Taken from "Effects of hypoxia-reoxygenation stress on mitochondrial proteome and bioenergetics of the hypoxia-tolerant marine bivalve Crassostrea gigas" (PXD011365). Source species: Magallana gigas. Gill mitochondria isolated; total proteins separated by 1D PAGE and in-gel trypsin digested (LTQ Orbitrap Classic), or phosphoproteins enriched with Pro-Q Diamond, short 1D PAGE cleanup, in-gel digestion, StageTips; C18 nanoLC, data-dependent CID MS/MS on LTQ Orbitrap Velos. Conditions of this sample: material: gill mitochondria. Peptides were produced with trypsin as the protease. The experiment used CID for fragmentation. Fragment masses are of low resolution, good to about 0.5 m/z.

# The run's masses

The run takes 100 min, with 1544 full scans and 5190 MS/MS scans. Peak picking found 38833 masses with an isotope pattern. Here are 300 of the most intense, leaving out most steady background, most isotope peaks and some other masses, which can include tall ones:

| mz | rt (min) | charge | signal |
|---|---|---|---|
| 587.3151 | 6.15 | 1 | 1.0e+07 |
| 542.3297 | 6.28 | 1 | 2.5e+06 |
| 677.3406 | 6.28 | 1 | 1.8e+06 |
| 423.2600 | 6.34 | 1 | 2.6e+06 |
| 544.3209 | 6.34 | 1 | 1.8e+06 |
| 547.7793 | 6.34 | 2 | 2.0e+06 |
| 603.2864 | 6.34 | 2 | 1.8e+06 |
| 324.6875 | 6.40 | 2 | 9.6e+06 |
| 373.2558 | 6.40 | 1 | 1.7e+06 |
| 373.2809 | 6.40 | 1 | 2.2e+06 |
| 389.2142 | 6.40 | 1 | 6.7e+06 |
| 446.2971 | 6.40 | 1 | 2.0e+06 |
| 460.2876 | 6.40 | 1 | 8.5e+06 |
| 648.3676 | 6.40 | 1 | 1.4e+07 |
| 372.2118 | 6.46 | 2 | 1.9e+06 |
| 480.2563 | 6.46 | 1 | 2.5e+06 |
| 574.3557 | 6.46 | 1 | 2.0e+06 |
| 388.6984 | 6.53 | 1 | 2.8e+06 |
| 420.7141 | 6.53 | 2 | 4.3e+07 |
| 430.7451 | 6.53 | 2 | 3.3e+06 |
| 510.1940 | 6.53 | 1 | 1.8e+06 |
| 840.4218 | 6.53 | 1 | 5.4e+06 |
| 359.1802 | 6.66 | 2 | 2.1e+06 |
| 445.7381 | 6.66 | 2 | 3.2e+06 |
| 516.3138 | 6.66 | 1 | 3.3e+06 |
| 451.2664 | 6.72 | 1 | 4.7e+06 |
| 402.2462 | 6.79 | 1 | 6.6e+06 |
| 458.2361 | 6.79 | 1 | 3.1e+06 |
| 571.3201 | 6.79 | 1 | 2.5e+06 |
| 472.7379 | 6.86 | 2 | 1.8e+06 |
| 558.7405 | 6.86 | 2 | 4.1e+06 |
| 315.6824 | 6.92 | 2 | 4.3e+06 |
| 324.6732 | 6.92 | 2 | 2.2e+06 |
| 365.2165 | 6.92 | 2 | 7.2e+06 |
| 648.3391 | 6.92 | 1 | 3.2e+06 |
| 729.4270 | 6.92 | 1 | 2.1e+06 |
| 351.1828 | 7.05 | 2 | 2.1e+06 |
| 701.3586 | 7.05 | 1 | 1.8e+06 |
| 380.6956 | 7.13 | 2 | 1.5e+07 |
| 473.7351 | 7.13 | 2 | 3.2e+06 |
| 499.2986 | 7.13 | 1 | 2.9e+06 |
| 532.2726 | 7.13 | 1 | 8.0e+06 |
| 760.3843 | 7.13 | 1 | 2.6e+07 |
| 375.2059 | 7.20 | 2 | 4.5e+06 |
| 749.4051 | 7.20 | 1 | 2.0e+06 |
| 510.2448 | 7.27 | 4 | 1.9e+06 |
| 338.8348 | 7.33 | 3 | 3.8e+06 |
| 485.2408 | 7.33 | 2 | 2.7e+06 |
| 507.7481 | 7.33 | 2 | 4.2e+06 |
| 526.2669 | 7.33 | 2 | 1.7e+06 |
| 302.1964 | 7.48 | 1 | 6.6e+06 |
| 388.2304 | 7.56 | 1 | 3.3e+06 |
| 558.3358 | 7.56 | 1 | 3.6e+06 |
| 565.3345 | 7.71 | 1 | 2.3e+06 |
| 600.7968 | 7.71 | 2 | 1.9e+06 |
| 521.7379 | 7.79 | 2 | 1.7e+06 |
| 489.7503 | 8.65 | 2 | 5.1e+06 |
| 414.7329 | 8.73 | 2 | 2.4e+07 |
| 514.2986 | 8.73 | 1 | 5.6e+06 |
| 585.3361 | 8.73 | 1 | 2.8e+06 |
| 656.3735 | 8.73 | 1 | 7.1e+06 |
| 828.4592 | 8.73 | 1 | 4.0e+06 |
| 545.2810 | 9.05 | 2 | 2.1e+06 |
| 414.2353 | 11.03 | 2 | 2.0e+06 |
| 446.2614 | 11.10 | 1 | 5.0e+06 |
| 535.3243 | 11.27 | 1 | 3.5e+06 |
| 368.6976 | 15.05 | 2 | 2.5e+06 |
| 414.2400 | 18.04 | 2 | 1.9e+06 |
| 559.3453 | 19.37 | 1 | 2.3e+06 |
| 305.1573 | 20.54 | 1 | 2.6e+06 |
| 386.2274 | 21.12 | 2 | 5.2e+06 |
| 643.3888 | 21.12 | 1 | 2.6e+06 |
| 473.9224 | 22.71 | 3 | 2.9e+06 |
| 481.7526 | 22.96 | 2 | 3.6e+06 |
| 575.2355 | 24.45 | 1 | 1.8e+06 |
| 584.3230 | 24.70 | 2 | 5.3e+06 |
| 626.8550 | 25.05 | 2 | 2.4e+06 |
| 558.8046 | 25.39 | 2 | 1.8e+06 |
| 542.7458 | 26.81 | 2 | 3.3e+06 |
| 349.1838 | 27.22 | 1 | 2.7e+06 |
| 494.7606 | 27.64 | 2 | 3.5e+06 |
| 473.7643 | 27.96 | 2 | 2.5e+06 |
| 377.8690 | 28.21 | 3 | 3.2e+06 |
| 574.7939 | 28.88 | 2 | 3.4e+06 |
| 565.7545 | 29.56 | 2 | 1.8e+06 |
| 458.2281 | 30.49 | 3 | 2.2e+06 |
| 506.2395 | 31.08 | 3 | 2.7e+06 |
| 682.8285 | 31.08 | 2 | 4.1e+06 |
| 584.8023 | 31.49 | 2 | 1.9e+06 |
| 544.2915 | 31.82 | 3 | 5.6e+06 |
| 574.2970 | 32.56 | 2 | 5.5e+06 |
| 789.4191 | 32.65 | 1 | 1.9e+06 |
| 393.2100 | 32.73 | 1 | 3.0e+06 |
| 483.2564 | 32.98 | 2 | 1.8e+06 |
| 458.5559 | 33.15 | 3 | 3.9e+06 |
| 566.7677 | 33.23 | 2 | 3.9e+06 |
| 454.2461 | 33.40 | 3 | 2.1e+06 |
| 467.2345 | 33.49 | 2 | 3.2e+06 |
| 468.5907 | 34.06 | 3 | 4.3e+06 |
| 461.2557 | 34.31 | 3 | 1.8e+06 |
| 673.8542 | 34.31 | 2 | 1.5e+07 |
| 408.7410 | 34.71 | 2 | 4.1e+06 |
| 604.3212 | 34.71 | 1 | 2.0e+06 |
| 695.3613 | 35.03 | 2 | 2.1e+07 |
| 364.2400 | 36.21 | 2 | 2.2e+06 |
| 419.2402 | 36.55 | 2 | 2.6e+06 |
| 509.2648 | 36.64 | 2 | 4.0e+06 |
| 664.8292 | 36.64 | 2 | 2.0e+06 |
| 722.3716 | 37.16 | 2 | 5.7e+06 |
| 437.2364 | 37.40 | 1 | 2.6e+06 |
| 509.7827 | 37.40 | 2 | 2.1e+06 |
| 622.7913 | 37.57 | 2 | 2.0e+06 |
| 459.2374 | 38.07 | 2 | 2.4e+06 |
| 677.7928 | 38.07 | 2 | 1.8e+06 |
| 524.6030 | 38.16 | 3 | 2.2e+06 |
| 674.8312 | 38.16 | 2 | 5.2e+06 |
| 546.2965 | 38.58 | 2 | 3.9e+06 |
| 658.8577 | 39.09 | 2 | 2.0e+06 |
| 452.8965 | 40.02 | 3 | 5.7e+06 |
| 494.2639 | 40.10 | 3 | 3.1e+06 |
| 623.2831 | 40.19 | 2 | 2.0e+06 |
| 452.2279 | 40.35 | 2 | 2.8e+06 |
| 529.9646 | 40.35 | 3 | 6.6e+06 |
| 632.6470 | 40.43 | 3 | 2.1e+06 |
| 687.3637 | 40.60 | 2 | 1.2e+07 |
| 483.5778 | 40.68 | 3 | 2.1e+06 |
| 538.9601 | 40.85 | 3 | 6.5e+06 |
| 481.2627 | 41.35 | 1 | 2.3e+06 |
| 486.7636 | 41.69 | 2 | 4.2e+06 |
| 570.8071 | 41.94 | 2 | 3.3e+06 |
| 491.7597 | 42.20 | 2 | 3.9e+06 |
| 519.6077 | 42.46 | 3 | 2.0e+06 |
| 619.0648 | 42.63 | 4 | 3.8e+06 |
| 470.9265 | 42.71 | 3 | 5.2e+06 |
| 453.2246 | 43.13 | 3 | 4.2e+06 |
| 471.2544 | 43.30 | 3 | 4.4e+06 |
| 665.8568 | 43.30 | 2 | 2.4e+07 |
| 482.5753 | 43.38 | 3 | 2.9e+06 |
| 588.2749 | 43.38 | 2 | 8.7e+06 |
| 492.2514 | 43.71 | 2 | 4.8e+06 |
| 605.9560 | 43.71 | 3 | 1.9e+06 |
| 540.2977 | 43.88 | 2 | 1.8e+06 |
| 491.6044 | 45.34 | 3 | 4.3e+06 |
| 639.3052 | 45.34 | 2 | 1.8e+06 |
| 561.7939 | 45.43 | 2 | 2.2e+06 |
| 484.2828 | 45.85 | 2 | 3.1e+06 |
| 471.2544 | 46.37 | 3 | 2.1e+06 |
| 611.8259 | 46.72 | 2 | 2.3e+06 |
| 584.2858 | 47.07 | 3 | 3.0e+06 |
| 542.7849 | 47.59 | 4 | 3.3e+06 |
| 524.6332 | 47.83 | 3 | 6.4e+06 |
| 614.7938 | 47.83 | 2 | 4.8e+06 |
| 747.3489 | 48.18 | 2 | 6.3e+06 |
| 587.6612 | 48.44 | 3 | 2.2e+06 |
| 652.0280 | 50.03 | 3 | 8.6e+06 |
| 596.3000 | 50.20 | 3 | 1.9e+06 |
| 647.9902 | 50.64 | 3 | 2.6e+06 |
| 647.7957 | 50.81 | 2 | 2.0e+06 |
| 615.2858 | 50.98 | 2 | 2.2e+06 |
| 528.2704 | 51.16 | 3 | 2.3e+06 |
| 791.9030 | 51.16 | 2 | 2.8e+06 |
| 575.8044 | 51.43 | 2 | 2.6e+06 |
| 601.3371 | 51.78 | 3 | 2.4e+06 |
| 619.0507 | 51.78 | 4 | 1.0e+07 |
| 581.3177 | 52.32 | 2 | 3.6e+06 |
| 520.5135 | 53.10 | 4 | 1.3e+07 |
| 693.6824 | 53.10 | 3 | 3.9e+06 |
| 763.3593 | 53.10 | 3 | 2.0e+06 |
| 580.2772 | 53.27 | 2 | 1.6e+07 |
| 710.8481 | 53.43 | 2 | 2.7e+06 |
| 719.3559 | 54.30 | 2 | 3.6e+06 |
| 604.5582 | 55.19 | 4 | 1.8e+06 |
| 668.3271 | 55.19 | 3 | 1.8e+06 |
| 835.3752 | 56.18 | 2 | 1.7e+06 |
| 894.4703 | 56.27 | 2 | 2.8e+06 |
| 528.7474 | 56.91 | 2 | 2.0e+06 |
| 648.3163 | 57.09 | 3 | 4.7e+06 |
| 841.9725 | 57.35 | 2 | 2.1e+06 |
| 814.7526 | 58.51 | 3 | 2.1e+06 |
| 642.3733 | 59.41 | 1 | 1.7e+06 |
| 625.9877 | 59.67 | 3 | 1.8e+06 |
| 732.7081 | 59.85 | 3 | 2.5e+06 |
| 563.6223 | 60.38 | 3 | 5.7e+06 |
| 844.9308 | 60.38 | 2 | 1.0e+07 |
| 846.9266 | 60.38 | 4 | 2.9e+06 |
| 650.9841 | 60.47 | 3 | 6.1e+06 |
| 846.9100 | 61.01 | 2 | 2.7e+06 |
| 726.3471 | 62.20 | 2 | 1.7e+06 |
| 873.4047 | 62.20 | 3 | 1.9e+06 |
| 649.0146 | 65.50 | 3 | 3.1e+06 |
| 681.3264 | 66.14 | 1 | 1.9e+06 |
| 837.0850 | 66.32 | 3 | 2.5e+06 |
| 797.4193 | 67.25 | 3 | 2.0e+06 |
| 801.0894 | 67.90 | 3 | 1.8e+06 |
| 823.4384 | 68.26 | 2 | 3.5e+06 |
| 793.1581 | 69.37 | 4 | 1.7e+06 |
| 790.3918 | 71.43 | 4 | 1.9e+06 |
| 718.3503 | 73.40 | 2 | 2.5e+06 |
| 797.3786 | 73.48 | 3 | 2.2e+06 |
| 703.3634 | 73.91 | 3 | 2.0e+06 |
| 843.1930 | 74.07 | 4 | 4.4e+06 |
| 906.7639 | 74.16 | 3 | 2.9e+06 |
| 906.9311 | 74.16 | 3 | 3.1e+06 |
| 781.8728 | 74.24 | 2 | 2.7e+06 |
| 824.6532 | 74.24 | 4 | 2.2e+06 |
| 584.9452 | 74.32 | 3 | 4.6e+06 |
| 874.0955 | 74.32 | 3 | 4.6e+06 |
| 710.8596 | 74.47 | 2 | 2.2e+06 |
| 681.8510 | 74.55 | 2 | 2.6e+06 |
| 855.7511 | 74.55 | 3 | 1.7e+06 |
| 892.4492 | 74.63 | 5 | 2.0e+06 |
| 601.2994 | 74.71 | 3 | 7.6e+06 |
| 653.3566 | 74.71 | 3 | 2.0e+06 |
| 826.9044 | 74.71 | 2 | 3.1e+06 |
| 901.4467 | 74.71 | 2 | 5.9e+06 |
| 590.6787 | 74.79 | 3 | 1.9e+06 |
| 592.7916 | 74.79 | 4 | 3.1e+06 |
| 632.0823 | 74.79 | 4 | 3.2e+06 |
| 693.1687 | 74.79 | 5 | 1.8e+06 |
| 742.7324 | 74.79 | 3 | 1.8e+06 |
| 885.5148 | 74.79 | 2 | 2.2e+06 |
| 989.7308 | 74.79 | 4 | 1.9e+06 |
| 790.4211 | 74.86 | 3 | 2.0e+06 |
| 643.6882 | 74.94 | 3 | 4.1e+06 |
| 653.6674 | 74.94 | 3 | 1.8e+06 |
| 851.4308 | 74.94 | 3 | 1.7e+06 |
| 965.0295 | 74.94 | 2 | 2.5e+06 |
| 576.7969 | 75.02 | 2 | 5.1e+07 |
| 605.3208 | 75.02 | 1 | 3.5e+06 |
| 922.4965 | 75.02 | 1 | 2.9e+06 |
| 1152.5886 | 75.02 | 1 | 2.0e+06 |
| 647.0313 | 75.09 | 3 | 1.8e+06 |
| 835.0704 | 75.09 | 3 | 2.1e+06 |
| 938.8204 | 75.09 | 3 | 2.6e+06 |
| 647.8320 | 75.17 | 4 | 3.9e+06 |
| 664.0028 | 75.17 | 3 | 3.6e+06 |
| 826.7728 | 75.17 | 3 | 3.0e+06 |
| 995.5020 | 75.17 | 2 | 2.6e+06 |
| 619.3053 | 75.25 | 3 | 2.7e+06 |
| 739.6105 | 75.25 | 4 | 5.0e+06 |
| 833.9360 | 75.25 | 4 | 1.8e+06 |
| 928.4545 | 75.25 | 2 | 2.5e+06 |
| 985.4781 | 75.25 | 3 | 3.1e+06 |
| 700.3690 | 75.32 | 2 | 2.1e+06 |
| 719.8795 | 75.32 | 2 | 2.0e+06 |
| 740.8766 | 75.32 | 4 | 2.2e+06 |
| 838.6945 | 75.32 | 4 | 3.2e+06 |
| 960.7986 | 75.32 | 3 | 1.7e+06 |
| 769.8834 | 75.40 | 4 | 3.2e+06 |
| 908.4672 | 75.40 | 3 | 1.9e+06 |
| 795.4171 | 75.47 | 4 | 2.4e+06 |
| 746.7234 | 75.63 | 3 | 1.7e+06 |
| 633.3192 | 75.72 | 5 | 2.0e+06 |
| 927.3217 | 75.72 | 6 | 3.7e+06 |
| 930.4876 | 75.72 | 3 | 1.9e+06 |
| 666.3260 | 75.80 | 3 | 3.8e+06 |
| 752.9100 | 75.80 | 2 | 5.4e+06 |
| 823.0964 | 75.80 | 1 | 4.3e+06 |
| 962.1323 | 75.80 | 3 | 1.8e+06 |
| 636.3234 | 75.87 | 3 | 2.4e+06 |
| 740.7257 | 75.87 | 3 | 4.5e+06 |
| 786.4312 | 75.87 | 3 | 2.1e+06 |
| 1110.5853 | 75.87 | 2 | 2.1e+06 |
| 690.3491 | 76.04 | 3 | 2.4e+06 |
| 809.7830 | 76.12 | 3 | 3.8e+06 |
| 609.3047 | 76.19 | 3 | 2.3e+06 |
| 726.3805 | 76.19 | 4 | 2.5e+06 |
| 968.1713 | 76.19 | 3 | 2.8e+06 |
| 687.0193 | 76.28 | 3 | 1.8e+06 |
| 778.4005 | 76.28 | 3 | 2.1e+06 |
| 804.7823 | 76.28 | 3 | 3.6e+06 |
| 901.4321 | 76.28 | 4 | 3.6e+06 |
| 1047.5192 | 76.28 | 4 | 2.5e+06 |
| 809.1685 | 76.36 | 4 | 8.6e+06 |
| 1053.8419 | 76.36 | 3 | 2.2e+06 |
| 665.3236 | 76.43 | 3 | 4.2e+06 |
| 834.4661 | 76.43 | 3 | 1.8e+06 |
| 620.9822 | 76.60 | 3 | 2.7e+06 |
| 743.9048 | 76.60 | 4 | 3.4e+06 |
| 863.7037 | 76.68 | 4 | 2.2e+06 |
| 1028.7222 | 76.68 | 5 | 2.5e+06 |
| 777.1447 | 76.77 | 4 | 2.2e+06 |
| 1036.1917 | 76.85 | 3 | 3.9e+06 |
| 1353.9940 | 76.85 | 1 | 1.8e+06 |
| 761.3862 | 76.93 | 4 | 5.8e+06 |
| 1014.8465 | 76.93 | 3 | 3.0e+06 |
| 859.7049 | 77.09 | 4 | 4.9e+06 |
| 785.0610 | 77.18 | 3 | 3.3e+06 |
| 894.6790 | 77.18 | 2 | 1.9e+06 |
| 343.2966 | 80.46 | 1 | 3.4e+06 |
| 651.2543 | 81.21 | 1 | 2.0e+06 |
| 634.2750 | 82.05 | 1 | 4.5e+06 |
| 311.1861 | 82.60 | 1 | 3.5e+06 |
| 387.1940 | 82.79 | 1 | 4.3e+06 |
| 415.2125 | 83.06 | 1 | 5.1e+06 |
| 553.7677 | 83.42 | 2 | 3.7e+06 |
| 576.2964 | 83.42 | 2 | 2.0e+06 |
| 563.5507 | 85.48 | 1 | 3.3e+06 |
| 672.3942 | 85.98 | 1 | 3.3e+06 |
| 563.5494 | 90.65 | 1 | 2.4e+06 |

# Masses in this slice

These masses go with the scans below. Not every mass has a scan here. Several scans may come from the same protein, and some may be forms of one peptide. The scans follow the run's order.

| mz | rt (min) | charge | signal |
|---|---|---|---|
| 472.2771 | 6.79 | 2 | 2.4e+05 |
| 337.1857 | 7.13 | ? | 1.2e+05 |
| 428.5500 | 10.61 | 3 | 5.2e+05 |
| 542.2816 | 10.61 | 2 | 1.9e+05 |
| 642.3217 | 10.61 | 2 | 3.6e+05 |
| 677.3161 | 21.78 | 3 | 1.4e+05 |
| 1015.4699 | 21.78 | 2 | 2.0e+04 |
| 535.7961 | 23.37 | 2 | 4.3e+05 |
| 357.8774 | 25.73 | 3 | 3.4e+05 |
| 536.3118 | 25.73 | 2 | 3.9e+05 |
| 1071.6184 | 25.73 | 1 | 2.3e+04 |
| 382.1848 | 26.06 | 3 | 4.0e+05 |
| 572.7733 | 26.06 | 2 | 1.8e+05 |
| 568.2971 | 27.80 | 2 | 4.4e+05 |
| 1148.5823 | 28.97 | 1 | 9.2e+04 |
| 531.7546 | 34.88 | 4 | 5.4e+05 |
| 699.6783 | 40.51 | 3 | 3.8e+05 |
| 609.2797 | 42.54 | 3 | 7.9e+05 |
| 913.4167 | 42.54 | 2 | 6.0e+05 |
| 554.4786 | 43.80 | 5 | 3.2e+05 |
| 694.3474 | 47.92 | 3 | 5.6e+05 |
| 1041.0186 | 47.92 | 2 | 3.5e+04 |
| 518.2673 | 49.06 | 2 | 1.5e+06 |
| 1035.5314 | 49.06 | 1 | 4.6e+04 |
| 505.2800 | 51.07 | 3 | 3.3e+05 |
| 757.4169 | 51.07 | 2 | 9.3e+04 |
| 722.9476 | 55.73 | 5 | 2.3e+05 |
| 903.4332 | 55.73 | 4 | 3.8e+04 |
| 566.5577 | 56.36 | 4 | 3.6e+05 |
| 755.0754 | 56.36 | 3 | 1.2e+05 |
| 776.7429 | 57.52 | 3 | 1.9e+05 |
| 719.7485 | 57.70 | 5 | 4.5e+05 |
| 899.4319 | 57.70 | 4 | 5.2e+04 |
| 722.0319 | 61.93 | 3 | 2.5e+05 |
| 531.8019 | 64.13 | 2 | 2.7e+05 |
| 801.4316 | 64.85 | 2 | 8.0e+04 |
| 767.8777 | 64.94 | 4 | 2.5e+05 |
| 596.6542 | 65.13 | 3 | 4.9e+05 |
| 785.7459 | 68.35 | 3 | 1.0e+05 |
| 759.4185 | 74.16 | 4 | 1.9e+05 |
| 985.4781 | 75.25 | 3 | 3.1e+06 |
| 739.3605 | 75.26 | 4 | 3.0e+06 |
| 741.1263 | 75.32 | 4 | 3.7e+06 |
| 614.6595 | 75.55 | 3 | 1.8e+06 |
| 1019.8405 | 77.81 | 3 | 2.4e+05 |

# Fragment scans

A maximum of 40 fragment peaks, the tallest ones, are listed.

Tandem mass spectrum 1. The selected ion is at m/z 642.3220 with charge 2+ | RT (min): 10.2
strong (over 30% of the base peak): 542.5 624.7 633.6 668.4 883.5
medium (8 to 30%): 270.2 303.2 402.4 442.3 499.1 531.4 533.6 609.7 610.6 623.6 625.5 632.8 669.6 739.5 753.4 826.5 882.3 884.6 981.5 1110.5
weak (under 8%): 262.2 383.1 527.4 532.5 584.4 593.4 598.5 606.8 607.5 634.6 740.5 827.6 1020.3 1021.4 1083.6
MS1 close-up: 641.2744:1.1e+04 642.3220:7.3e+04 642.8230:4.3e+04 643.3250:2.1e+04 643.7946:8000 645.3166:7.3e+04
Explained peaks: 303.2 -> y2 +QR, 402.4 -> y3 +V, 531.4 -> y4 +E, 668.4 -> y5 +H, 739.5 -> y6 +A, 826.5 -> y7 +S, 883.5 -> y8 +G, 499.1 -> y9²⁺ +L, 1083.6 -> y10 +S, 542.5 -> y10²⁺, 606.8 -> y11²⁺ +E, 753.4 -> b8, 882.3 -> b9 +E, 981.5 -> b10 +V, 533.6 -> y10-H2O²⁺, 270.2 -> b3-H2O, 527.4 -> b6-H2O, 633.6 -> prec-H2O²⁺, 532.5 -> y4+i, 669.6 -> y5+i, 740.5 -> y6+i, 827.6 -> y7+i, 884.6 -> y8+i
Candidate: AESLGSAHEVQR (prob. 99%)

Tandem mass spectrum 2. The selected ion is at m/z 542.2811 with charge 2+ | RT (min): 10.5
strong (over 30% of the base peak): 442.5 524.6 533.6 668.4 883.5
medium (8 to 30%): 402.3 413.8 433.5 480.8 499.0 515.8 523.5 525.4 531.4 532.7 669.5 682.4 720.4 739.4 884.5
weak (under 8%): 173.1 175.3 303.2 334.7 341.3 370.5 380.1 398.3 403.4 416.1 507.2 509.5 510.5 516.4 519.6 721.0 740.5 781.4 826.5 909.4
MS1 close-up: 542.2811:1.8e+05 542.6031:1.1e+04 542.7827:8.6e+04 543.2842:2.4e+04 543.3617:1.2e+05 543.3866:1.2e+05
Relative to scan 1, this peptide measures about 200.08 Da lighter. The two peak together, so the shorter may have broken off the longer in the ion source. The peaks in common include that scan's y2, y3, y4, y5, y6, y7, y8 and y9²⁺. Shifted by that mass, divided by the ion's charge: that scan's b9 to 682.4 (b7 here), b10 to 781.4 (b8 here), y10²⁺ to 442.5 (y8²⁺ here).
Explained peaks: 175.3 -> y1 +R, 303.2 -> y2 +Q, 402.3 -> y3 +V, 531.4 -> y4 +E, 668.4 -> y5 +H, 334.7 -> y5²⁺, 739.4 -> y6 +A, 826.5 -> y7 +S, 413.8 -> y7²⁺, 883.5 -> y8 +G, 442.5 -> y8²⁺, 499.0 -> y9²⁺ +L, 682.4 -> b7, 781.4 -> b8 +V, 909.4 -> b9 +Q, 433.5 -> y8-H2O²⁺, 398.3 -> b5-H2O, 173.1 -> a2, 533.6 -> prec-H2O²⁺, 403.4 -> y3+i, 669.5 -> y5+i, 740.5 -> y6+i, 884.5 -> y8+i
Candidate: SLGSAHEVQR (prob. 99%)

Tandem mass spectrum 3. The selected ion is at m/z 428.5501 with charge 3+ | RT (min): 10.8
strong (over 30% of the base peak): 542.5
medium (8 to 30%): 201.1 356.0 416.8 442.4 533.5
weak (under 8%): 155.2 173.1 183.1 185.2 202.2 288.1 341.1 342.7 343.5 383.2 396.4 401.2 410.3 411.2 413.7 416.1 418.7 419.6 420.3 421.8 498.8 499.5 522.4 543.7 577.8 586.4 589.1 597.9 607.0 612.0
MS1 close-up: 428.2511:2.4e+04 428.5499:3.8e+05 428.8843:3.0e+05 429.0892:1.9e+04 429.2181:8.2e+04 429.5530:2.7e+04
Same neutral mass as scan 1, at another charge. Recurring here: that scan's y9²⁺, y10²⁺ and y11²⁺.
Explained peaks: 413.7 -> y7²⁺, 442.4 -> y8²⁺ +G, 498.8 -> y9²⁺ +L, 542.5 -> y10²⁺ +S, 607.0 -> y11²⁺ +E, 201.1 -> b2 +AE, 533.5 -> y10-H2O²⁺, 356.0 -> y10-H2O³⁺, 183.1 -> b2-H2O, 173.1 -> a2
Candidate: AESLGSAHEVQR (prob. 90%)

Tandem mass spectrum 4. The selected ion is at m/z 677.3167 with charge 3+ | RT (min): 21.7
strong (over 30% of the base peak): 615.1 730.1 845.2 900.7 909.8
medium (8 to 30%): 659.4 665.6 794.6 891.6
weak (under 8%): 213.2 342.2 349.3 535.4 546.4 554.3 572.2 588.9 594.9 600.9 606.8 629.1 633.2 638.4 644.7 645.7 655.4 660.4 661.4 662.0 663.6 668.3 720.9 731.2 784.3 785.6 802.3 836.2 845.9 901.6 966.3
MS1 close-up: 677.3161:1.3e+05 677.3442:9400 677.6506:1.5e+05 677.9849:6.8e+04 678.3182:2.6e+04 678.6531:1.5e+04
Explained peaks: 349.3 -> y3 +SSR, 615.1 -> y11²⁺, 730.1 -> y13²⁺ +TE, 794.6 -> y14²⁺ +E, 845.2 -> y15²⁺ +T, 909.8 -> y16²⁺ +E, 966.3 -> y17²⁺ +I, 213.2 -> b2 +VI, 342.2 -> b3 +E, 572.2 -> b5 +TE, 802.3 -> b7 +TE, 554.3 -> b5-H2O, 655.4 -> b6-H2O
Candidate: VIETETEPTHTEQADSSR (prob. 99%)

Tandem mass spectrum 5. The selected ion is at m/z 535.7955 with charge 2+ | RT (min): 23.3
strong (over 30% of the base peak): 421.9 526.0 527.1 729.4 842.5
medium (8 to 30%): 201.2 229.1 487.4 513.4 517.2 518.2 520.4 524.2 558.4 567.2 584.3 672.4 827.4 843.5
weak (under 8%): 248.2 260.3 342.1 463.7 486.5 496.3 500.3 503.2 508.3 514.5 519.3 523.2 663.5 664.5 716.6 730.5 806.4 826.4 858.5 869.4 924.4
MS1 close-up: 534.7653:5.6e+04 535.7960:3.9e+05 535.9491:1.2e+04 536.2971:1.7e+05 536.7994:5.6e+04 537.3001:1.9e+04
Explained peaks: 248.2 -> y2 +TK, 487.4 -> y5 +PAA, 558.4 -> y6 +A, 672.4 -> y7 +N, 729.4 -> y8 +G, 842.5 -> y9 +L, 421.9 -> y9²⁺, 486.5 -> y10²⁺ +E, 229.1 -> b2 +VE, 342.1 -> b3 +L, 513.4 -> b5 +GN, 584.3 -> b6 +A, 924.4 -> b10, 496.3 -> b5-NH3, 567.2 -> b6-NH3, 663.5 -> b7-H2O, 664.5 -> b7-NH3, 806.4 -> b9-NH3, 201.2 -> a2, 527.1 -> prec-H2O²⁺, 730.5 -> y8+i, 843.5 -> y9+i
Candidate: VELGNAPAATK (prob. 99%)

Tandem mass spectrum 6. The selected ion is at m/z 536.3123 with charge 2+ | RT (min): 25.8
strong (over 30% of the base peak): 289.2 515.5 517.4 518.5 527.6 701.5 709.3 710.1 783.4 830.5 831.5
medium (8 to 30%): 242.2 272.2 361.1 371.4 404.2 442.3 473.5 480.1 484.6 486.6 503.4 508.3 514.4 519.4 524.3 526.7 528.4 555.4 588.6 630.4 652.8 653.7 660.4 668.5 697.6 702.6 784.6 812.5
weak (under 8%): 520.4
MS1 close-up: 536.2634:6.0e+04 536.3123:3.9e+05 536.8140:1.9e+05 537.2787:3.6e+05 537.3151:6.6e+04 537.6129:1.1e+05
Explained peaks: 289.2 -> y2 +NR, 404.2 -> y3 +D, 517.4 -> y4 +I, 630.4 -> y5 +L, 701.5 -> y6 +A, 830.5 -> y7 +E, 480.1 -> y8²⁺ +K, 242.2 -> b2 +LK, 371.4 -> b3 +E, 442.3 -> b4 +A, 555.4 -> b5 +L, 668.5 -> b6 +I, 783.4 -> b7 +D, 812.5 -> y7-H2O, 527.6 -> prec-H2O²⁺, 702.6 -> y6+i, 784.6 -> b7+i, 831.5 -> y7+i
Candidate: LKEALIDNR (prob. 99%)

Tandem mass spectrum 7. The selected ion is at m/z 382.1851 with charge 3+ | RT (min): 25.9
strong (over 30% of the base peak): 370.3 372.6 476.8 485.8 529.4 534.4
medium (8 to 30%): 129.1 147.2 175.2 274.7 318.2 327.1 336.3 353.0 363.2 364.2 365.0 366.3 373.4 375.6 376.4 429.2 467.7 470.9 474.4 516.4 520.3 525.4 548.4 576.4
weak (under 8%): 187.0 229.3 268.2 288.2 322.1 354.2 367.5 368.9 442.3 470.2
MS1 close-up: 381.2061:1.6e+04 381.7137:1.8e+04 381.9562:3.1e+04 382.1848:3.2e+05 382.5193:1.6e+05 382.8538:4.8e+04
Explained peaks: 288.2 -> y2 +IR, 474.4 -> y3 +W, 353.0 -> y5²⁺ +TE, 529.4 -> y8²⁺ +SEH, 336.3 -> b6²⁺, 429.2 -> b7²⁺ +W, 147.2 -> a2, 175.2 -> y1 or b2, 476.8 -> b8-H2O²⁺ or y7-H2O²⁺, 485.8 -> y7²⁺ or b8²⁺, 376.4 -> prec-H2O³⁺
Candidate: SSEHTEWIR (prob. 99%)

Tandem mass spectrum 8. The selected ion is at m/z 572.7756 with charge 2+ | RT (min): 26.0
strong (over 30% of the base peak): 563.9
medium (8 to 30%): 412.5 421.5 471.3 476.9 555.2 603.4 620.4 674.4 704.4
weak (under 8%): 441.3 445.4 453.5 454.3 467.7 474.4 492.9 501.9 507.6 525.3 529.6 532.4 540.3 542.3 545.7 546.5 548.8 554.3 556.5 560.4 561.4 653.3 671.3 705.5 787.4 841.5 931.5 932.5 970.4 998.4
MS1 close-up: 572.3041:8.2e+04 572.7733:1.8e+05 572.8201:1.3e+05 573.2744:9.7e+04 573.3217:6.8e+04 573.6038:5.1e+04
Explained peaks: 474.4 -> y3 +WIR, 603.4 -> y4 +E, 704.4 -> y5 +T, 841.5 -> y6 +H, 421.5 -> y6²⁺, 441.3 -> b4, 542.3 -> b5 +T, 671.3 -> b6 +E, 412.5 -> y6-H2O²⁺, 653.3 -> b6-H2O, 476.9 -> y7-H2O²⁺ or b8-H2O²⁺, 563.9 -> prec-H2O²⁺, 705.5 -> y5+i
Candidate: SSEHTEWIR (prob. 99%)

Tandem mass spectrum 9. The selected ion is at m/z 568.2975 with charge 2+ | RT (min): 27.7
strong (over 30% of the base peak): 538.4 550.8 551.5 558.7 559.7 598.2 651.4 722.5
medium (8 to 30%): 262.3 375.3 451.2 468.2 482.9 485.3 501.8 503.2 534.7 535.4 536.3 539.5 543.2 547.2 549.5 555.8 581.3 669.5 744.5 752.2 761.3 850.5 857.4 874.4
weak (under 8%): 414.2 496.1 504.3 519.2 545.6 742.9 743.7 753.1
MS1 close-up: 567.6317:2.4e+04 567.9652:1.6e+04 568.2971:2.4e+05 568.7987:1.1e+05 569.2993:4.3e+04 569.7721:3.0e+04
Explained peaks: 262.3 -> y2 +SR, 375.3 -> y3 +I, 538.4 -> y4 +Y, 651.4 -> y5 +I, 722.5 -> y6 +A, 850.5 -> y7 +Q, 482.9 -> y8²⁺ +N, 414.2 -> b4, 485.3 -> b5 +A, 761.3 -> b7 +IY, 874.4 -> b8 +I, 581.3 -> b6-NH3, 744.5 -> b7-NH3, 857.4 -> b8-NH3, 559.7 -> prec-H2O²⁺, 539.5 -> y4+i
Candidate: GNNQAIYISR (prob. 99%)

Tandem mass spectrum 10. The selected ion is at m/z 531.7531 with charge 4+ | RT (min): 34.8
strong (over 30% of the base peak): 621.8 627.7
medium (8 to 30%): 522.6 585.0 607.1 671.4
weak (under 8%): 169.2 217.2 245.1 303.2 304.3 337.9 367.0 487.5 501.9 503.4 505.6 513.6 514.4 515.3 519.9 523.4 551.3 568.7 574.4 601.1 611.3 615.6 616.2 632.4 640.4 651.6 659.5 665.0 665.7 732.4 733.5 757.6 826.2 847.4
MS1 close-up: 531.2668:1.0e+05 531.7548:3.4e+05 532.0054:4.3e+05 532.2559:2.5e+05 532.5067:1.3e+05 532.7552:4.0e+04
Explained peaks: 732.4 -> y5, 757.6 -> y12²⁺, 505.6 -> y12³⁺, 585.0 -> y14³⁺ +TH, 627.7 -> y15³⁺ +Q, 671.4 -> y16³⁺ +M, 245.1 -> b2 +LM, 217.2 -> a2
Candidate: LMQTHPDQAEQIYEHQR (prob. 99%)

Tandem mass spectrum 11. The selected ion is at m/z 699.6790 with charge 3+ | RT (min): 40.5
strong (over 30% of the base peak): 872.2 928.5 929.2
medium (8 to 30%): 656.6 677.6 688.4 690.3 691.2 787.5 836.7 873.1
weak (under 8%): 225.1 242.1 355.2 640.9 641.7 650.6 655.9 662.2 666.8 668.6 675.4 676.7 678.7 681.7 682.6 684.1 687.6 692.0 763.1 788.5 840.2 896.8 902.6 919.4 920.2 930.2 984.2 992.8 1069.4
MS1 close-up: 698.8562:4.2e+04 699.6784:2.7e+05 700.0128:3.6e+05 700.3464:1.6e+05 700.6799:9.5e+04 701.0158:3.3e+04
Explained peaks: 690.3 -> y6, 787.5 -> y7 +P, 640.9 -> y11²⁺, 763.1 -> y13²⁺ +DE, 836.7 -> y14²⁺ +M[Oxidation], 872.2 -> y15²⁺ +A, 928.5 -> y16²⁺ +I, 992.8 -> y17²⁺ +Q, 662.2 -> y17³⁺, 242.1 -> b2 +LQ, 355.2 -> b3 +I, 688.4 -> b6 +AM[Oxidation]D, 655.9 -> b11²⁺, 919.4 -> y16-H2O²⁺, 225.1 -> b2-NH3, 788.5 -> y7+i
Candidate: LQIAM[Oxidation]DESYKDPTNIQSK (prob. 99%)

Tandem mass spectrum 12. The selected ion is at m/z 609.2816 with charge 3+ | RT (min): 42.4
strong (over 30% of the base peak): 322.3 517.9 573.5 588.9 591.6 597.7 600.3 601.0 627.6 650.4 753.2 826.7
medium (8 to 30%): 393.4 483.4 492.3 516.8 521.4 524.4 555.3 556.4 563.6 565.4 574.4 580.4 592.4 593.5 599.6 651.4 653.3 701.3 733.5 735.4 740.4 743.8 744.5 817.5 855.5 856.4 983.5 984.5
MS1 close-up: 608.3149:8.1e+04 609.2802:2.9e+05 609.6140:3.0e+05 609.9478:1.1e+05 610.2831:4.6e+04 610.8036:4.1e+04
Explained peaks: 322.3 -> y2 +FR, 393.4 -> y3 +A, 521.4 -> y4 +Q, 650.4 -> y5 +E, 563.6 -> y10²⁺, 627.6 -> y11²⁺ +Q, 573.5 -> b5, 701.3 -> b6 +Q, 588.9 -> b11²⁺, 653.3 -> b12²⁺ +E, 753.2 -> b14²⁺ +QA, 826.7 -> b15²⁺ +F, 555.3 -> b5-H2O, 817.5 -> b15-H2O²⁺, 651.4 -> y5+i
Candidate: ETENVQSSSDVEQAFR (prob. 90%)

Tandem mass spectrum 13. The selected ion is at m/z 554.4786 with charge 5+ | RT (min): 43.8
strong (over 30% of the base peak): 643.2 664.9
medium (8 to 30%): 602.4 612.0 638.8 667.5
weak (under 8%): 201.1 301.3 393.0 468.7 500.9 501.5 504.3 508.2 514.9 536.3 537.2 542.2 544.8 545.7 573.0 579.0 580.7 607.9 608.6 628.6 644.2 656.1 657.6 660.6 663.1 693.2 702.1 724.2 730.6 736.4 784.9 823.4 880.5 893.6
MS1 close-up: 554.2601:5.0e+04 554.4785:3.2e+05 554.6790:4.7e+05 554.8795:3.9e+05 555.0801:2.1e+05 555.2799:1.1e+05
Explained peaks: 393.0 -> y6²⁺, 500.9 -> y8²⁺ +SE, 607.9 -> y10²⁺ +VD, 657.6 -> y11²⁺ +V, 508.2 -> y13³⁺ +HA, 612.0 -> y16³⁺ +VPD, 702.1 -> y18³⁺ +RD
Candidate: LSYSVDRDVPDHAVVDSEEPVRQR (prob. 80%)

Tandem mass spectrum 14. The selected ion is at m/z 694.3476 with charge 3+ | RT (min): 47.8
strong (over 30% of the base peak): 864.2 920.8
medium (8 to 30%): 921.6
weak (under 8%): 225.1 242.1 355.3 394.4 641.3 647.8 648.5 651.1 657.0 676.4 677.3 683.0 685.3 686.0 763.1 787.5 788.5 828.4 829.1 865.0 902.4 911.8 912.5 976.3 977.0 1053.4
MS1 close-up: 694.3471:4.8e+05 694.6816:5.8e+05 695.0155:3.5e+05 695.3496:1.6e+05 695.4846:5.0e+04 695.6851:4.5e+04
Compared with scan 11, the neutral mass is about 15.99 Da lighter. The peaks in common include scan 11's b2, y7 and y13²⁺. Shifted by that mass, divided by the ion's charge: scan 11's y14²⁺ to 828.4, y15²⁺ to 864.2, y16²⁺ to 920.8.
Explained peaks: 787.5 -> y7, 763.1 -> y13²⁺, 828.4 -> y14²⁺ +M, 864.2 -> y15²⁺ +A, 920.8 -> y16²⁺ +I, 242.1 -> b2 +LQ, 788.5 -> y7+i
Candidate: LQIAMDESYKDPTNIQSK (prob. 90%)

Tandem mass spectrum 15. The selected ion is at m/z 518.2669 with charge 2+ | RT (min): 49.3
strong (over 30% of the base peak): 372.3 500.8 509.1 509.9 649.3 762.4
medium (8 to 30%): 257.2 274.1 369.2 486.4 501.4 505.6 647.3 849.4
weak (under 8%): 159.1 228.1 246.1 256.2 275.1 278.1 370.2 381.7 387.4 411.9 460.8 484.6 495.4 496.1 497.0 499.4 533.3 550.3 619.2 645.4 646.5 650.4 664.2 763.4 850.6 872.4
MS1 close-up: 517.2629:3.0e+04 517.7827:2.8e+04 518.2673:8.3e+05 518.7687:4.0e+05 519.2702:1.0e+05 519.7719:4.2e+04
Explained peaks: 275.1 -> y3 +GAK, 372.3 -> y4 +P, 486.4 -> y5 +N, 649.3 -> y6 +Y, 762.4 -> y7 +L, 381.7 -> y7²⁺, 849.4 -> y8 +S, 274.1 -> b2 +WS, 550.3 -> b4 +LY, 664.2 -> b5 +N, 257.2 -> y3-H2O, 256.2 -> b2-H2O, 369.2 -> b3-H2O, 647.3 -> b5-NH3, 872.4 -> b8-NH3, 246.1 -> a2, 509.1 -> prec-H2O²⁺, 650.4 -> y6+i, 763.4 -> y7+i, 850.6 -> y8+i
Candidate: WSLYNPGAK (prob. 99%)

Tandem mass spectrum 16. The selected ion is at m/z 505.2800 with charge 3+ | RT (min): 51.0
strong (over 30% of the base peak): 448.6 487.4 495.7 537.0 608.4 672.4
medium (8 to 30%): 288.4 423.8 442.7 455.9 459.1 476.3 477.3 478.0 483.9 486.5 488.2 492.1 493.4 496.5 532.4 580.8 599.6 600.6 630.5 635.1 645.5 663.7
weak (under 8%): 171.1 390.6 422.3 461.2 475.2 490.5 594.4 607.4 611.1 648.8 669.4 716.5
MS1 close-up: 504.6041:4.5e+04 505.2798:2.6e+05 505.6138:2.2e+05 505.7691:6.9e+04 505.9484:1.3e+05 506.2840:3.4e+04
Explained peaks: 532.4 -> y5, 645.5 -> y6 +L, 716.5 -> y7 +A, 608.4 -> y11²⁺, 672.4 -> y12²⁺ +Q, 448.6 -> y12³⁺, 486.5 -> y13³⁺ +L, 171.1 -> b2 +GL, 669.4 -> b6, 492.1 -> b9²⁺ +EAL, 648.8 -> b12²⁺ +NEA
Candidate: GLQEKLEALNEAAK (prob. 99%)

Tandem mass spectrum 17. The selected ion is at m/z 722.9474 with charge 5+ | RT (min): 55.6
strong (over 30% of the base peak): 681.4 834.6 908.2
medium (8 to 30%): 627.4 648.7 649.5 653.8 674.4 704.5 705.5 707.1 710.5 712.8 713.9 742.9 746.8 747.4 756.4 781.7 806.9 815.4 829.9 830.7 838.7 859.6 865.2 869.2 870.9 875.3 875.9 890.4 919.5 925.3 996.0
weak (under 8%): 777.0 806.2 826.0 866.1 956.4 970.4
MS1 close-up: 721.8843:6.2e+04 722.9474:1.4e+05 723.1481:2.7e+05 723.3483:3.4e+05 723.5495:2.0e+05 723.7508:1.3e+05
Explained peaks: 704.5 -> y6, 890.4 -> y7 +W, 956.4 -> y15²⁺, 627.4 -> b5, 919.5 -> b15²⁺, 908.2 -> b22³⁺
Candidate: LM[Oxidation]QTHPDQAEQIYEHQRDINEQWNTLTQK (prob. 90%)

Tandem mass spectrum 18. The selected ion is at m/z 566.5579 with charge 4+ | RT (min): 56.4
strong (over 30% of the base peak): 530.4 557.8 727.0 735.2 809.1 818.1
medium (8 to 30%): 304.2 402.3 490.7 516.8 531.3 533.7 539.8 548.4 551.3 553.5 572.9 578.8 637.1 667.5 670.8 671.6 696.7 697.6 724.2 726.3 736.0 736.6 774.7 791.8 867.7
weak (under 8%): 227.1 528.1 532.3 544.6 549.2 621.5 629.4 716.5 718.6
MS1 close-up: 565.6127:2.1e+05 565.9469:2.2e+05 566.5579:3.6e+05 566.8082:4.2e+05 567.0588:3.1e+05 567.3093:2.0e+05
Explained peaks: 402.3 -> y3 +NLR, 530.4 -> y4 +Q, 629.4 -> y5 +V, 716.5 -> y6 +S, 718.6 -> y12²⁺, 667.5 -> b12²⁺, 724.2 -> b13²⁺ +L, 774.7 -> b14²⁺ +T, 818.1 -> b15²⁺ +S, 867.7 -> b16²⁺ +V, 578.8 -> b16³⁺, 621.5 -> b17³⁺ +Q, 809.1 -> b15-H2O²⁺, 637.1 -> y11²⁺ or y17³⁺, 531.3 -> y4+i
Candidate: KLLVGSDDYGRELTSVQNLR (prob. 90%)

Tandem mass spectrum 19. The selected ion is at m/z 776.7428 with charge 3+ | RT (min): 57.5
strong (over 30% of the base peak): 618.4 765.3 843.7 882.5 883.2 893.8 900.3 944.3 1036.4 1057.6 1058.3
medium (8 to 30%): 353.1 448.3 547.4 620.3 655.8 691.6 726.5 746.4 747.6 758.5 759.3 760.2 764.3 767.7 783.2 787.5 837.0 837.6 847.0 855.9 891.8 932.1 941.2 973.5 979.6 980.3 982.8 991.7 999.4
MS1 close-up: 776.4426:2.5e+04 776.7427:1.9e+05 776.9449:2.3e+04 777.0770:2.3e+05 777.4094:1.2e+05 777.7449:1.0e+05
Explained peaks: 448.3 -> y4, 547.4 -> y5 +V, 618.4 -> y6 +A, 746.4 -> y7 +Q, 973.5 -> y9 +NL, 837.0 -> y14²⁺, 893.8 -> y15²⁺ +L, 944.3 -> y16²⁺ +T, 979.6 -> y17²⁺ +A, 1036.4 -> y18²⁺ +I, 855.9 -> b14²⁺, 891.8 -> b15²⁺ +A, 941.2 -> b16²⁺ +V, 991.7 -> b17²⁺ +T, 726.5 -> b12-H2O²⁺, 783.2 -> b13-H2O²⁺, 847.0 -> b14-H2O²⁺, 882.5 -> b15-H2O²⁺, 932.1 -> b16-H2O²⁺, 747.6 -> y7+i
Candidate: EQIATLNNRWENLQAVTATR (prob. 99%)

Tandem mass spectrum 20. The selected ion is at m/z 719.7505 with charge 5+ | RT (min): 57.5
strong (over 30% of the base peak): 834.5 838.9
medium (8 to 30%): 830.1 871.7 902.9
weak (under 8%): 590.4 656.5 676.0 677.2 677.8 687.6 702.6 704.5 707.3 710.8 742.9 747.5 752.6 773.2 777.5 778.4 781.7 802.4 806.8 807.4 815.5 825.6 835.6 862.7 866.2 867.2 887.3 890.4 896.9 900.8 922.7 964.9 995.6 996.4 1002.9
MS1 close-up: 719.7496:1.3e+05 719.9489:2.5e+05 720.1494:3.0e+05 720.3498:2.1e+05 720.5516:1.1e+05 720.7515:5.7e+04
Explained peaks: 590.4 -> y5, 704.5 -> y6 +N, 890.4 -> y7 +W
Candidate: LMQTHPDQAEQIYEHQRDINEQWNTLTQK (prob. 90%)

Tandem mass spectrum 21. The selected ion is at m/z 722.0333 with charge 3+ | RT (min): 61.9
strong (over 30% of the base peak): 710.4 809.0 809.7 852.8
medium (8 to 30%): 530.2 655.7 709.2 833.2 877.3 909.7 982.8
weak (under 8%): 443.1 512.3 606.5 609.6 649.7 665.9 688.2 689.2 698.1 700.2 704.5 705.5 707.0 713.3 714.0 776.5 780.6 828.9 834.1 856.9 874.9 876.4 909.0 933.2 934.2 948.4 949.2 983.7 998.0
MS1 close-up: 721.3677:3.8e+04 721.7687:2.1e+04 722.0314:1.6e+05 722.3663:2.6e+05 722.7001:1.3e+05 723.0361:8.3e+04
Explained peaks: 809.0 -> y15²⁺, 852.8 -> y16²⁺ +S, 909.0 -> y17²⁺ +L, 982.8 -> y18²⁺ +F, 655.7 -> y18³⁺, 530.2 -> b5-H2O
Candidate: EAFLSGDQVDGDNVESLIKK (prob. 90%)

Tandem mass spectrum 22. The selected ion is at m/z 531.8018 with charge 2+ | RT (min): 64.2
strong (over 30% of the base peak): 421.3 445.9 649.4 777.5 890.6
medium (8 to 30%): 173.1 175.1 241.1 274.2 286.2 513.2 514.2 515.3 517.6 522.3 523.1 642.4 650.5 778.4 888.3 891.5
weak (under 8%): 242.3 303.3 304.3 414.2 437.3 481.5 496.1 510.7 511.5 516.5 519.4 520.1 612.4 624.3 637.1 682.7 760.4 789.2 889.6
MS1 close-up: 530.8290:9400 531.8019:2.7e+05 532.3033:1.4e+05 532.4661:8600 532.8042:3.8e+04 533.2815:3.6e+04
Explained peaks: 175.1 -> y1 +R, 274.2 -> y2 +V, 421.3 -> y3 +F, 649.4 -> y5 +DL, 777.5 -> y6 +Q, 890.6 -> y7 +L, 445.9 -> y7²⁺, 173.1 -> b2 +TA, 286.2 -> b3 +L, 414.2 -> b4 +Q, 642.4 -> b6 +DL, 760.4 -> y6-NH3, 624.3 -> b6-H2O, 523.1 -> prec-H2O²⁺, 650.5 -> y5+i, 778.4 -> y6+i, 891.5 -> y7+i
Candidate: TALQDLFVR (prob. 99%)

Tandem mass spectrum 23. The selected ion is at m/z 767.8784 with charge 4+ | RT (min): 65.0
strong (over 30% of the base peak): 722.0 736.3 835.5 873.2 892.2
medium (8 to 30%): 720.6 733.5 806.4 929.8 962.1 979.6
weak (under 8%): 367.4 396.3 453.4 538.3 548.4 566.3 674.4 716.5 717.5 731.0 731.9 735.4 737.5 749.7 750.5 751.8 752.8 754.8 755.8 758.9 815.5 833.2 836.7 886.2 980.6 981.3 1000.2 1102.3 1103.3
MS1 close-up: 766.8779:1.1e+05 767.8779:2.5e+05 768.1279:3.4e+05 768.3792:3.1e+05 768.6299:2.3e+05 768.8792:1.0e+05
Explained peaks: 733.5 -> y7, 367.4 -> y7²⁺, 720.6 -> y13²⁺, 835.5 -> y24³⁺, 873.2 -> y25³⁺ +L, 892.2 -> y26³⁺ +G, 929.8 -> y27³⁺ +L, 962.1 -> y28³⁺ +P, 396.3 -> b5, 453.4 -> b6 +G, 566.3 -> b7 +L, 979.6 -> b12, 815.5 -> b18²⁺, 548.4 -> b7-H2O, 806.4 -> b18-H2O²⁺ or y23³⁺, 980.6 -> b12+i
Candidate: AGGPLGLSIVGGSDHSSHPFGM[Oxidation]EEPGVFVSK (prob. 90%)

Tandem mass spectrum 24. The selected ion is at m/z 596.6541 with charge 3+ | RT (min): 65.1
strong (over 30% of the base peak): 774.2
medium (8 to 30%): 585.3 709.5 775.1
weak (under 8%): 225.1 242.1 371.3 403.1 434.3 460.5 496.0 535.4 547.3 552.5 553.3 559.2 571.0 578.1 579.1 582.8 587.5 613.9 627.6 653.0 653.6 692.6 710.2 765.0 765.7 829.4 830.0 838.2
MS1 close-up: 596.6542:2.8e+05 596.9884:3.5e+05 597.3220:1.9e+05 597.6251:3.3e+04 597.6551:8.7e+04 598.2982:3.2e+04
Explained peaks: 535.4 -> y5, 403.1 -> y7²⁺ +RL, 496.0 -> y9²⁺ +AD, 552.5 -> y10²⁺ +I, 653.0 -> y12²⁺ +NS, 709.5 -> y13²⁺ +L, 774.2 -> y14²⁺ +E, 838.2 -> y15²⁺ +Q, 559.2 -> y15³⁺, 242.1 -> b2 +LQ, 765.0 -> y14-H2O²⁺
Candidate: LQELNSIADRLTAMGR (prob. 99%)

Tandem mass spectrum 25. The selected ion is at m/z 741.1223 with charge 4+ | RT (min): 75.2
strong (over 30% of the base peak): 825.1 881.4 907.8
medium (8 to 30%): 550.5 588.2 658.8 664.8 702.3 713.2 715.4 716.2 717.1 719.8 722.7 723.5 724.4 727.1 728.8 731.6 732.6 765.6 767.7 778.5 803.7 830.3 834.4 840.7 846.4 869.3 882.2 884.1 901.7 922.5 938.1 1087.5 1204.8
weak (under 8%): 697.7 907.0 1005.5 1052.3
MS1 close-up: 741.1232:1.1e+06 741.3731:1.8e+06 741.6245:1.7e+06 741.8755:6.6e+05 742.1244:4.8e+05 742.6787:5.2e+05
Explained peaks: 767.7 -> y13²⁺, 825.1 -> y14²⁺ +N[Deamidated], 550.5 -> y14³⁺, 881.4 -> y15²⁺ +I, 588.2 -> y15³⁺, 938.1 -> y16²⁺ +L, 1052.3 -> y18²⁺ +DL, 1204.8 -> y21²⁺ +SFA, 846.4 -> y22³⁺ +Q, 884.1 -> y23³⁺ +L, 907.8 -> y24³⁺ +A, 715.4 -> b13²⁺, 1087.5 -> b10 or y19²⁺
Candidate: IQALQSFADLLIN[Deamidated]GEHYDSDAIQDKR (prob. 35%); else IQALQSFADLLINGEHYDSDAIQ[Deamidated]DKR (prob. 20%)

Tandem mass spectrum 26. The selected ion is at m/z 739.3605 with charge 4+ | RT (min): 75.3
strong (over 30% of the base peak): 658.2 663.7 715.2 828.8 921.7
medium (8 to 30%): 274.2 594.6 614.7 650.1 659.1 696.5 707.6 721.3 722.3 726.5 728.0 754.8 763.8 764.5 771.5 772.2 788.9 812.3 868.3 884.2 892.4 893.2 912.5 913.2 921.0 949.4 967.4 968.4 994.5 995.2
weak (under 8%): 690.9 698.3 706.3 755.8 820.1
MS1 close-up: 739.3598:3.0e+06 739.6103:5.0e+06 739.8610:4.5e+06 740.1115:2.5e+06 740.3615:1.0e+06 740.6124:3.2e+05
Explained peaks: 274.2 -> y2 +VR, 594.6 -> y10²⁺, 658.2 -> y11²⁺ +Q, 715.2 -> y12²⁺ +L, 771.5 -> y13²⁺ +L, 828.8 -> y14²⁺ +N, 892.4 -> y15²⁺ +Q, 921.0 -> y16²⁺ +G, 994.5 -> y17²⁺ +F, 663.7 -> y17³⁺, 696.5 -> y18³⁺ +V, 812.3 -> y21³⁺ +AFE, 868.3 -> b8, 967.4 -> b9 +V, 707.6 -> b13²⁺, 763.8 -> b14²⁺ +L, 721.3 -> b7-H2O, 949.4 -> b9-H2O, 698.3 -> b13-H2O²⁺, 722.3 -> b7-H2O+i, 968.4 -> b9+i
Candidate: SGTFQAFEVFGQNLLQNEHYASPDVR (prob. 90%)

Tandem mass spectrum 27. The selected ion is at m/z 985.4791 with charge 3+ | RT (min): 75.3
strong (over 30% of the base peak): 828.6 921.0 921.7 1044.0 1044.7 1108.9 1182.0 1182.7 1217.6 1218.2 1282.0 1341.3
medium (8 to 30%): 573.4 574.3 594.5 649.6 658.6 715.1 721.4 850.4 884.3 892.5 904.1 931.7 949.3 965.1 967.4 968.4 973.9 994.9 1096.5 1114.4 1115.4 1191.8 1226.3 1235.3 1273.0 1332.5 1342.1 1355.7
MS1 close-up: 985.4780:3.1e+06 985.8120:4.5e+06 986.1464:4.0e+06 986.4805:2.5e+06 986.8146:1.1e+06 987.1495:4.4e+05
The same neutral mass as scan 26, at another charge and at about the same time. Recurring here: scan 26's b9, y10²⁺, y11²⁺, y12²⁺, y14²⁺, y15²⁺, y16²⁺ and y17²⁺.
Explained peaks: 573.4 -> y5, 594.5 -> y10²⁺, 658.6 -> y11²⁺ +Q, 715.1 -> y12²⁺ +L, 828.6 -> y14²⁺ +NL, 892.5 -> y15²⁺ +Q, 921.0 -> y16²⁺ +G, 994.9 -> y17²⁺ +F, 1044.0 -> y18²⁺ +V, 1108.9 -> y19²⁺ +E, 1182.0 -> y20²⁺ +F, 1217.6 -> y21²⁺ +A, 1282.0 -> y22²⁺ +Q, 904.1 -> y23³⁺ +F, 967.4 -> b9, 1114.4 -> b10 +F, 1191.8 -> b21²⁺, 1235.3 -> b22²⁺ +S, 1341.3 -> b24²⁺ +PD, 574.3 -> b6-H2O, 721.4 -> b7-H2O, 850.4 -> b8-H2O, 949.3 -> b9-H2O, 1096.5 -> b10-H2O, 1226.3 -> b22-H2O²⁺, 968.4 -> b9+i, 1115.4 -> b10+i
Candidate: SGTFQAFEVFGQNLLQNEHYASPDVR (prob. 99%)

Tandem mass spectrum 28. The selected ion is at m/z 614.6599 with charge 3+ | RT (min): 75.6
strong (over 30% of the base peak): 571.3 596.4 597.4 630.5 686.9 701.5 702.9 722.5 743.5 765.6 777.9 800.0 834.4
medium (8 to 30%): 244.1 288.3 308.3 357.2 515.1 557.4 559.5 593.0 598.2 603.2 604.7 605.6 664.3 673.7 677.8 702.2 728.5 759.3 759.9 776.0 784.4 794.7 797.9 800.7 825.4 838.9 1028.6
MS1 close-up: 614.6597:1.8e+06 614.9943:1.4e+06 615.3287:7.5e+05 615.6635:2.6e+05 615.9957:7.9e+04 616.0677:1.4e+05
Explained peaks: 288.3 -> y2 +LR, 630.5 -> y5 +DQV, 701.5 -> y6 +A, 686.9 -> y12²⁺, 743.5 -> y13²⁺ +I, 800.0 -> y14²⁺ +L, 244.1 -> b2 +NE, 784.4 -> b7, 1028.6 -> b9 +ED, 515.1 -> b9²⁺, 571.3 -> b10²⁺ +I, 664.3 -> b12²⁺ +AD, 728.5 -> b13²⁺ +Q, 777.9 -> b14²⁺ +V, 834.4 -> b15²⁺ +L, 557.4 -> a5, 357.2 -> b3 or b6²⁺
Candidate: NELIDKAEDIADQVLR (prob. 99%)

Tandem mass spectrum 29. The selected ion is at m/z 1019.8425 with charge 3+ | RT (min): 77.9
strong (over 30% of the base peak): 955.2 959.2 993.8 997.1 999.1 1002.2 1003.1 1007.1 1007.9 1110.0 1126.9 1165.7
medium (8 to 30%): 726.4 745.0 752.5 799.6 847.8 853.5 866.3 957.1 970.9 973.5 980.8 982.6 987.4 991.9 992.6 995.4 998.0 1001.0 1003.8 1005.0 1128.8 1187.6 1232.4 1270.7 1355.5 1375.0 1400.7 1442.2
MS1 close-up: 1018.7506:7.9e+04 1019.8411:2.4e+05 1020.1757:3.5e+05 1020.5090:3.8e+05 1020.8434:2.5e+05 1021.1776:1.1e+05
Explained peaks: -
Candidate: unassigned

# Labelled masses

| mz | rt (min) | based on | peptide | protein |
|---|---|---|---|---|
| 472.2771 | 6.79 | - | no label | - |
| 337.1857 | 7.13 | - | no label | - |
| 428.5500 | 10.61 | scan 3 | AESLGSAHEVQR | Spectrin alpha chain (K1R401) |
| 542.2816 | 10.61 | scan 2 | SLGSAHEVQR | Spectrin alpha chain (K1R401) |
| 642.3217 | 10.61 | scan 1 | AESLGSAHEVQR | Spectrin alpha chain (K1R401) |
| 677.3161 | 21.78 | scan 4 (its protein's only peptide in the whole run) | VIETETEPTHTEQADSSR | Hydrocephalus-inducing-like protein (K1QL99) (rests on one peptide) |
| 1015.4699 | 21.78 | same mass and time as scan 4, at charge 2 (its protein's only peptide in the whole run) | VIETETEPTHTEQADSSR | Hydrocephalus-inducing-like protein (K1QL99) (rests on one peptide) |
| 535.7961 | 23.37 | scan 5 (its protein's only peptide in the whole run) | VELGNAPAATK | Uncharacterized protein (K1PZD0) (rests on one peptide) |
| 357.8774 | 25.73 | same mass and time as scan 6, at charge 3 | LKEALIDNR | Spectrin alpha chain (K1R401) |
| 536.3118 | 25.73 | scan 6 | LKEALIDNR | Spectrin alpha chain (K1R401) |
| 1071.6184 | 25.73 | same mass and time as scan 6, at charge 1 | LKEALIDNR | Spectrin alpha chain (K1R401) |
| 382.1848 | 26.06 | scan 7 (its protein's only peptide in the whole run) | SSEHTEWIR | Receptor-type tyrosine-protein phosphatase N2 (K1RD42) (rests on one peptide) |
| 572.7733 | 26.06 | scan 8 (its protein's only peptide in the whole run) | SSEHTEWIR | Receptor-type tyrosine-protein phosphatase N2 (K1RD42) (rests on one peptide) |
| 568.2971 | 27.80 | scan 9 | GNNQAIYISR | Protein lap4 (K1QIL3) |
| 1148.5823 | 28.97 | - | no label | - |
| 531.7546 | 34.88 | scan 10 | LMQTHPDQAEQIYEHQR | Spectrin alpha chain (K1R401) |
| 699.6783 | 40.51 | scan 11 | LQIAM[Oxidation]DESYKDPTNIQSK | Spectrin alpha chain (K1R401) |
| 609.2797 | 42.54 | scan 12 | ETENVQSSSDVEQAFR | Spectrin alpha chain (K1R401) |
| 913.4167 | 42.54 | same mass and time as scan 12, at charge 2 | ETENVQSSSDVEQAFR | Spectrin alpha chain (K1R401) |
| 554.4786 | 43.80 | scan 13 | LSYSVDRDVPDHAVVDSEEPVRQR (uncertain) | Protein lap4 (K1QIL3), if the peptide is right |
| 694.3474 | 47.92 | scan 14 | LQIAMDESYKDPTNIQSK | Spectrin alpha chain (K1R401) |
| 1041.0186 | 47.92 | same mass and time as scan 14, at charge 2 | LQIAMDESYKDPTNIQSK | Spectrin alpha chain (K1R401) |
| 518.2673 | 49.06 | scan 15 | WSLYNPGAK | COX1 |
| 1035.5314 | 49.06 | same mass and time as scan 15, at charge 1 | WSLYNPGAK | COX1 |
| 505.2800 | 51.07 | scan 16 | GLQEKLEALNEAAK | Spectrin alpha chain (K1R401) |
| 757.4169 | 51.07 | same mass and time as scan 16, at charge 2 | GLQEKLEALNEAAK | Spectrin alpha chain (K1R401) |
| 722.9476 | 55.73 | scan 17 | LM[Oxidation]QTHPDQAEQIYEHQRDINEQWNTLTQK | Spectrin alpha chain (K1R401) |
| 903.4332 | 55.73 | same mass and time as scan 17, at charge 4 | LM[Oxidation]QTHPDQAEQIYEHQRDINEQWNTLTQK | Spectrin alpha chain (K1R401) |
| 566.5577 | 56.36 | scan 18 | KLLVGSDDYGRELTSVQNLR | Spectrin alpha chain (K1R401) |
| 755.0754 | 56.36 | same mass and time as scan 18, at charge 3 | KLLVGSDDYGRELTSVQNLR | Spectrin alpha chain (K1R401) |
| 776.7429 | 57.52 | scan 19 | EQIATLNNRWENLQAVTATR | Spectrin alpha chain (K1R401) |
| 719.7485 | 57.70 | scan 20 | LMQTHPDQAEQIYEHQRDINEQWNTLTQK | Spectrin alpha chain (K1R401) |
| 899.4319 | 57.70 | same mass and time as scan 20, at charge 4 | LMQTHPDQAEQIYEHQRDINEQWNTLTQK | Spectrin alpha chain (K1R401) |
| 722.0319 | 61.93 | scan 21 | EAFLSGDQVDGDNVESLIKK | Spectrin alpha chain (K1R401) |
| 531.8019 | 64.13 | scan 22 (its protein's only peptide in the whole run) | TALQDLFVR | Laminin subunit beta-1 (A0A8W8MMB2) (rests on one peptide) |
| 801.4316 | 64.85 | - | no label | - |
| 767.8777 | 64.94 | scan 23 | AGGPLGLSIVGGSDHSSHPFGM[Oxidation]EEPGVFVSK | Protein lap4 (K1QIL3) |
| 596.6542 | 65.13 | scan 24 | LQELNSIADRLTAMGR | Spectrin alpha chain (K1R401) |
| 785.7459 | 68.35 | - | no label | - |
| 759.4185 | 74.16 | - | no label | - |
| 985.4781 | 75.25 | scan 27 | SGTFQAFEVFGQNLLQNEHYASPDVR | Spectrin alpha chain (K1R401) |
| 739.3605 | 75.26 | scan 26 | SGTFQAFEVFGQNLLQNEHYASPDVR | Spectrin alpha chain (K1R401) |
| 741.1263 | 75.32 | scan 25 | IQALQSFADLLIN[Deamidated]GEHYDSDAIQDKR (only a guess) | Spectrin alpha chain (K1R401), if the peptide is right |
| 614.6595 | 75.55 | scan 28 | NELIDKAEDIADQVLR | Surfeit locus protein 4 (K1PJP7) |
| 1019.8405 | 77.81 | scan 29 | no label | - |

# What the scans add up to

- Scans 1, 2, 3, 6, 10, 11, 12, 14, 16, 17, 18, 19, 20, 21, 24, 26 and 27: 13 peptides of Spectrin alpha chain (CGI_10025721, K1R401, Magallana gigas). These scans cover residues 1139-1154, 1163-1194, 1256-1284, 1403-1428, 1476-1495, 1545-1553, 1580-1597, 1793-1812, 1962-1975 and 2402-2417 of its 2475 residues. Scan 25 may belong here too.
- Scans 9 and 23: 2 peptides of Protein lap4 (CGI_10025025, K1QIL3, Magallana gigas). These scans cover residues 921-930 and 1207-1237 of its 1780 residues. Scan 13 may belong here too.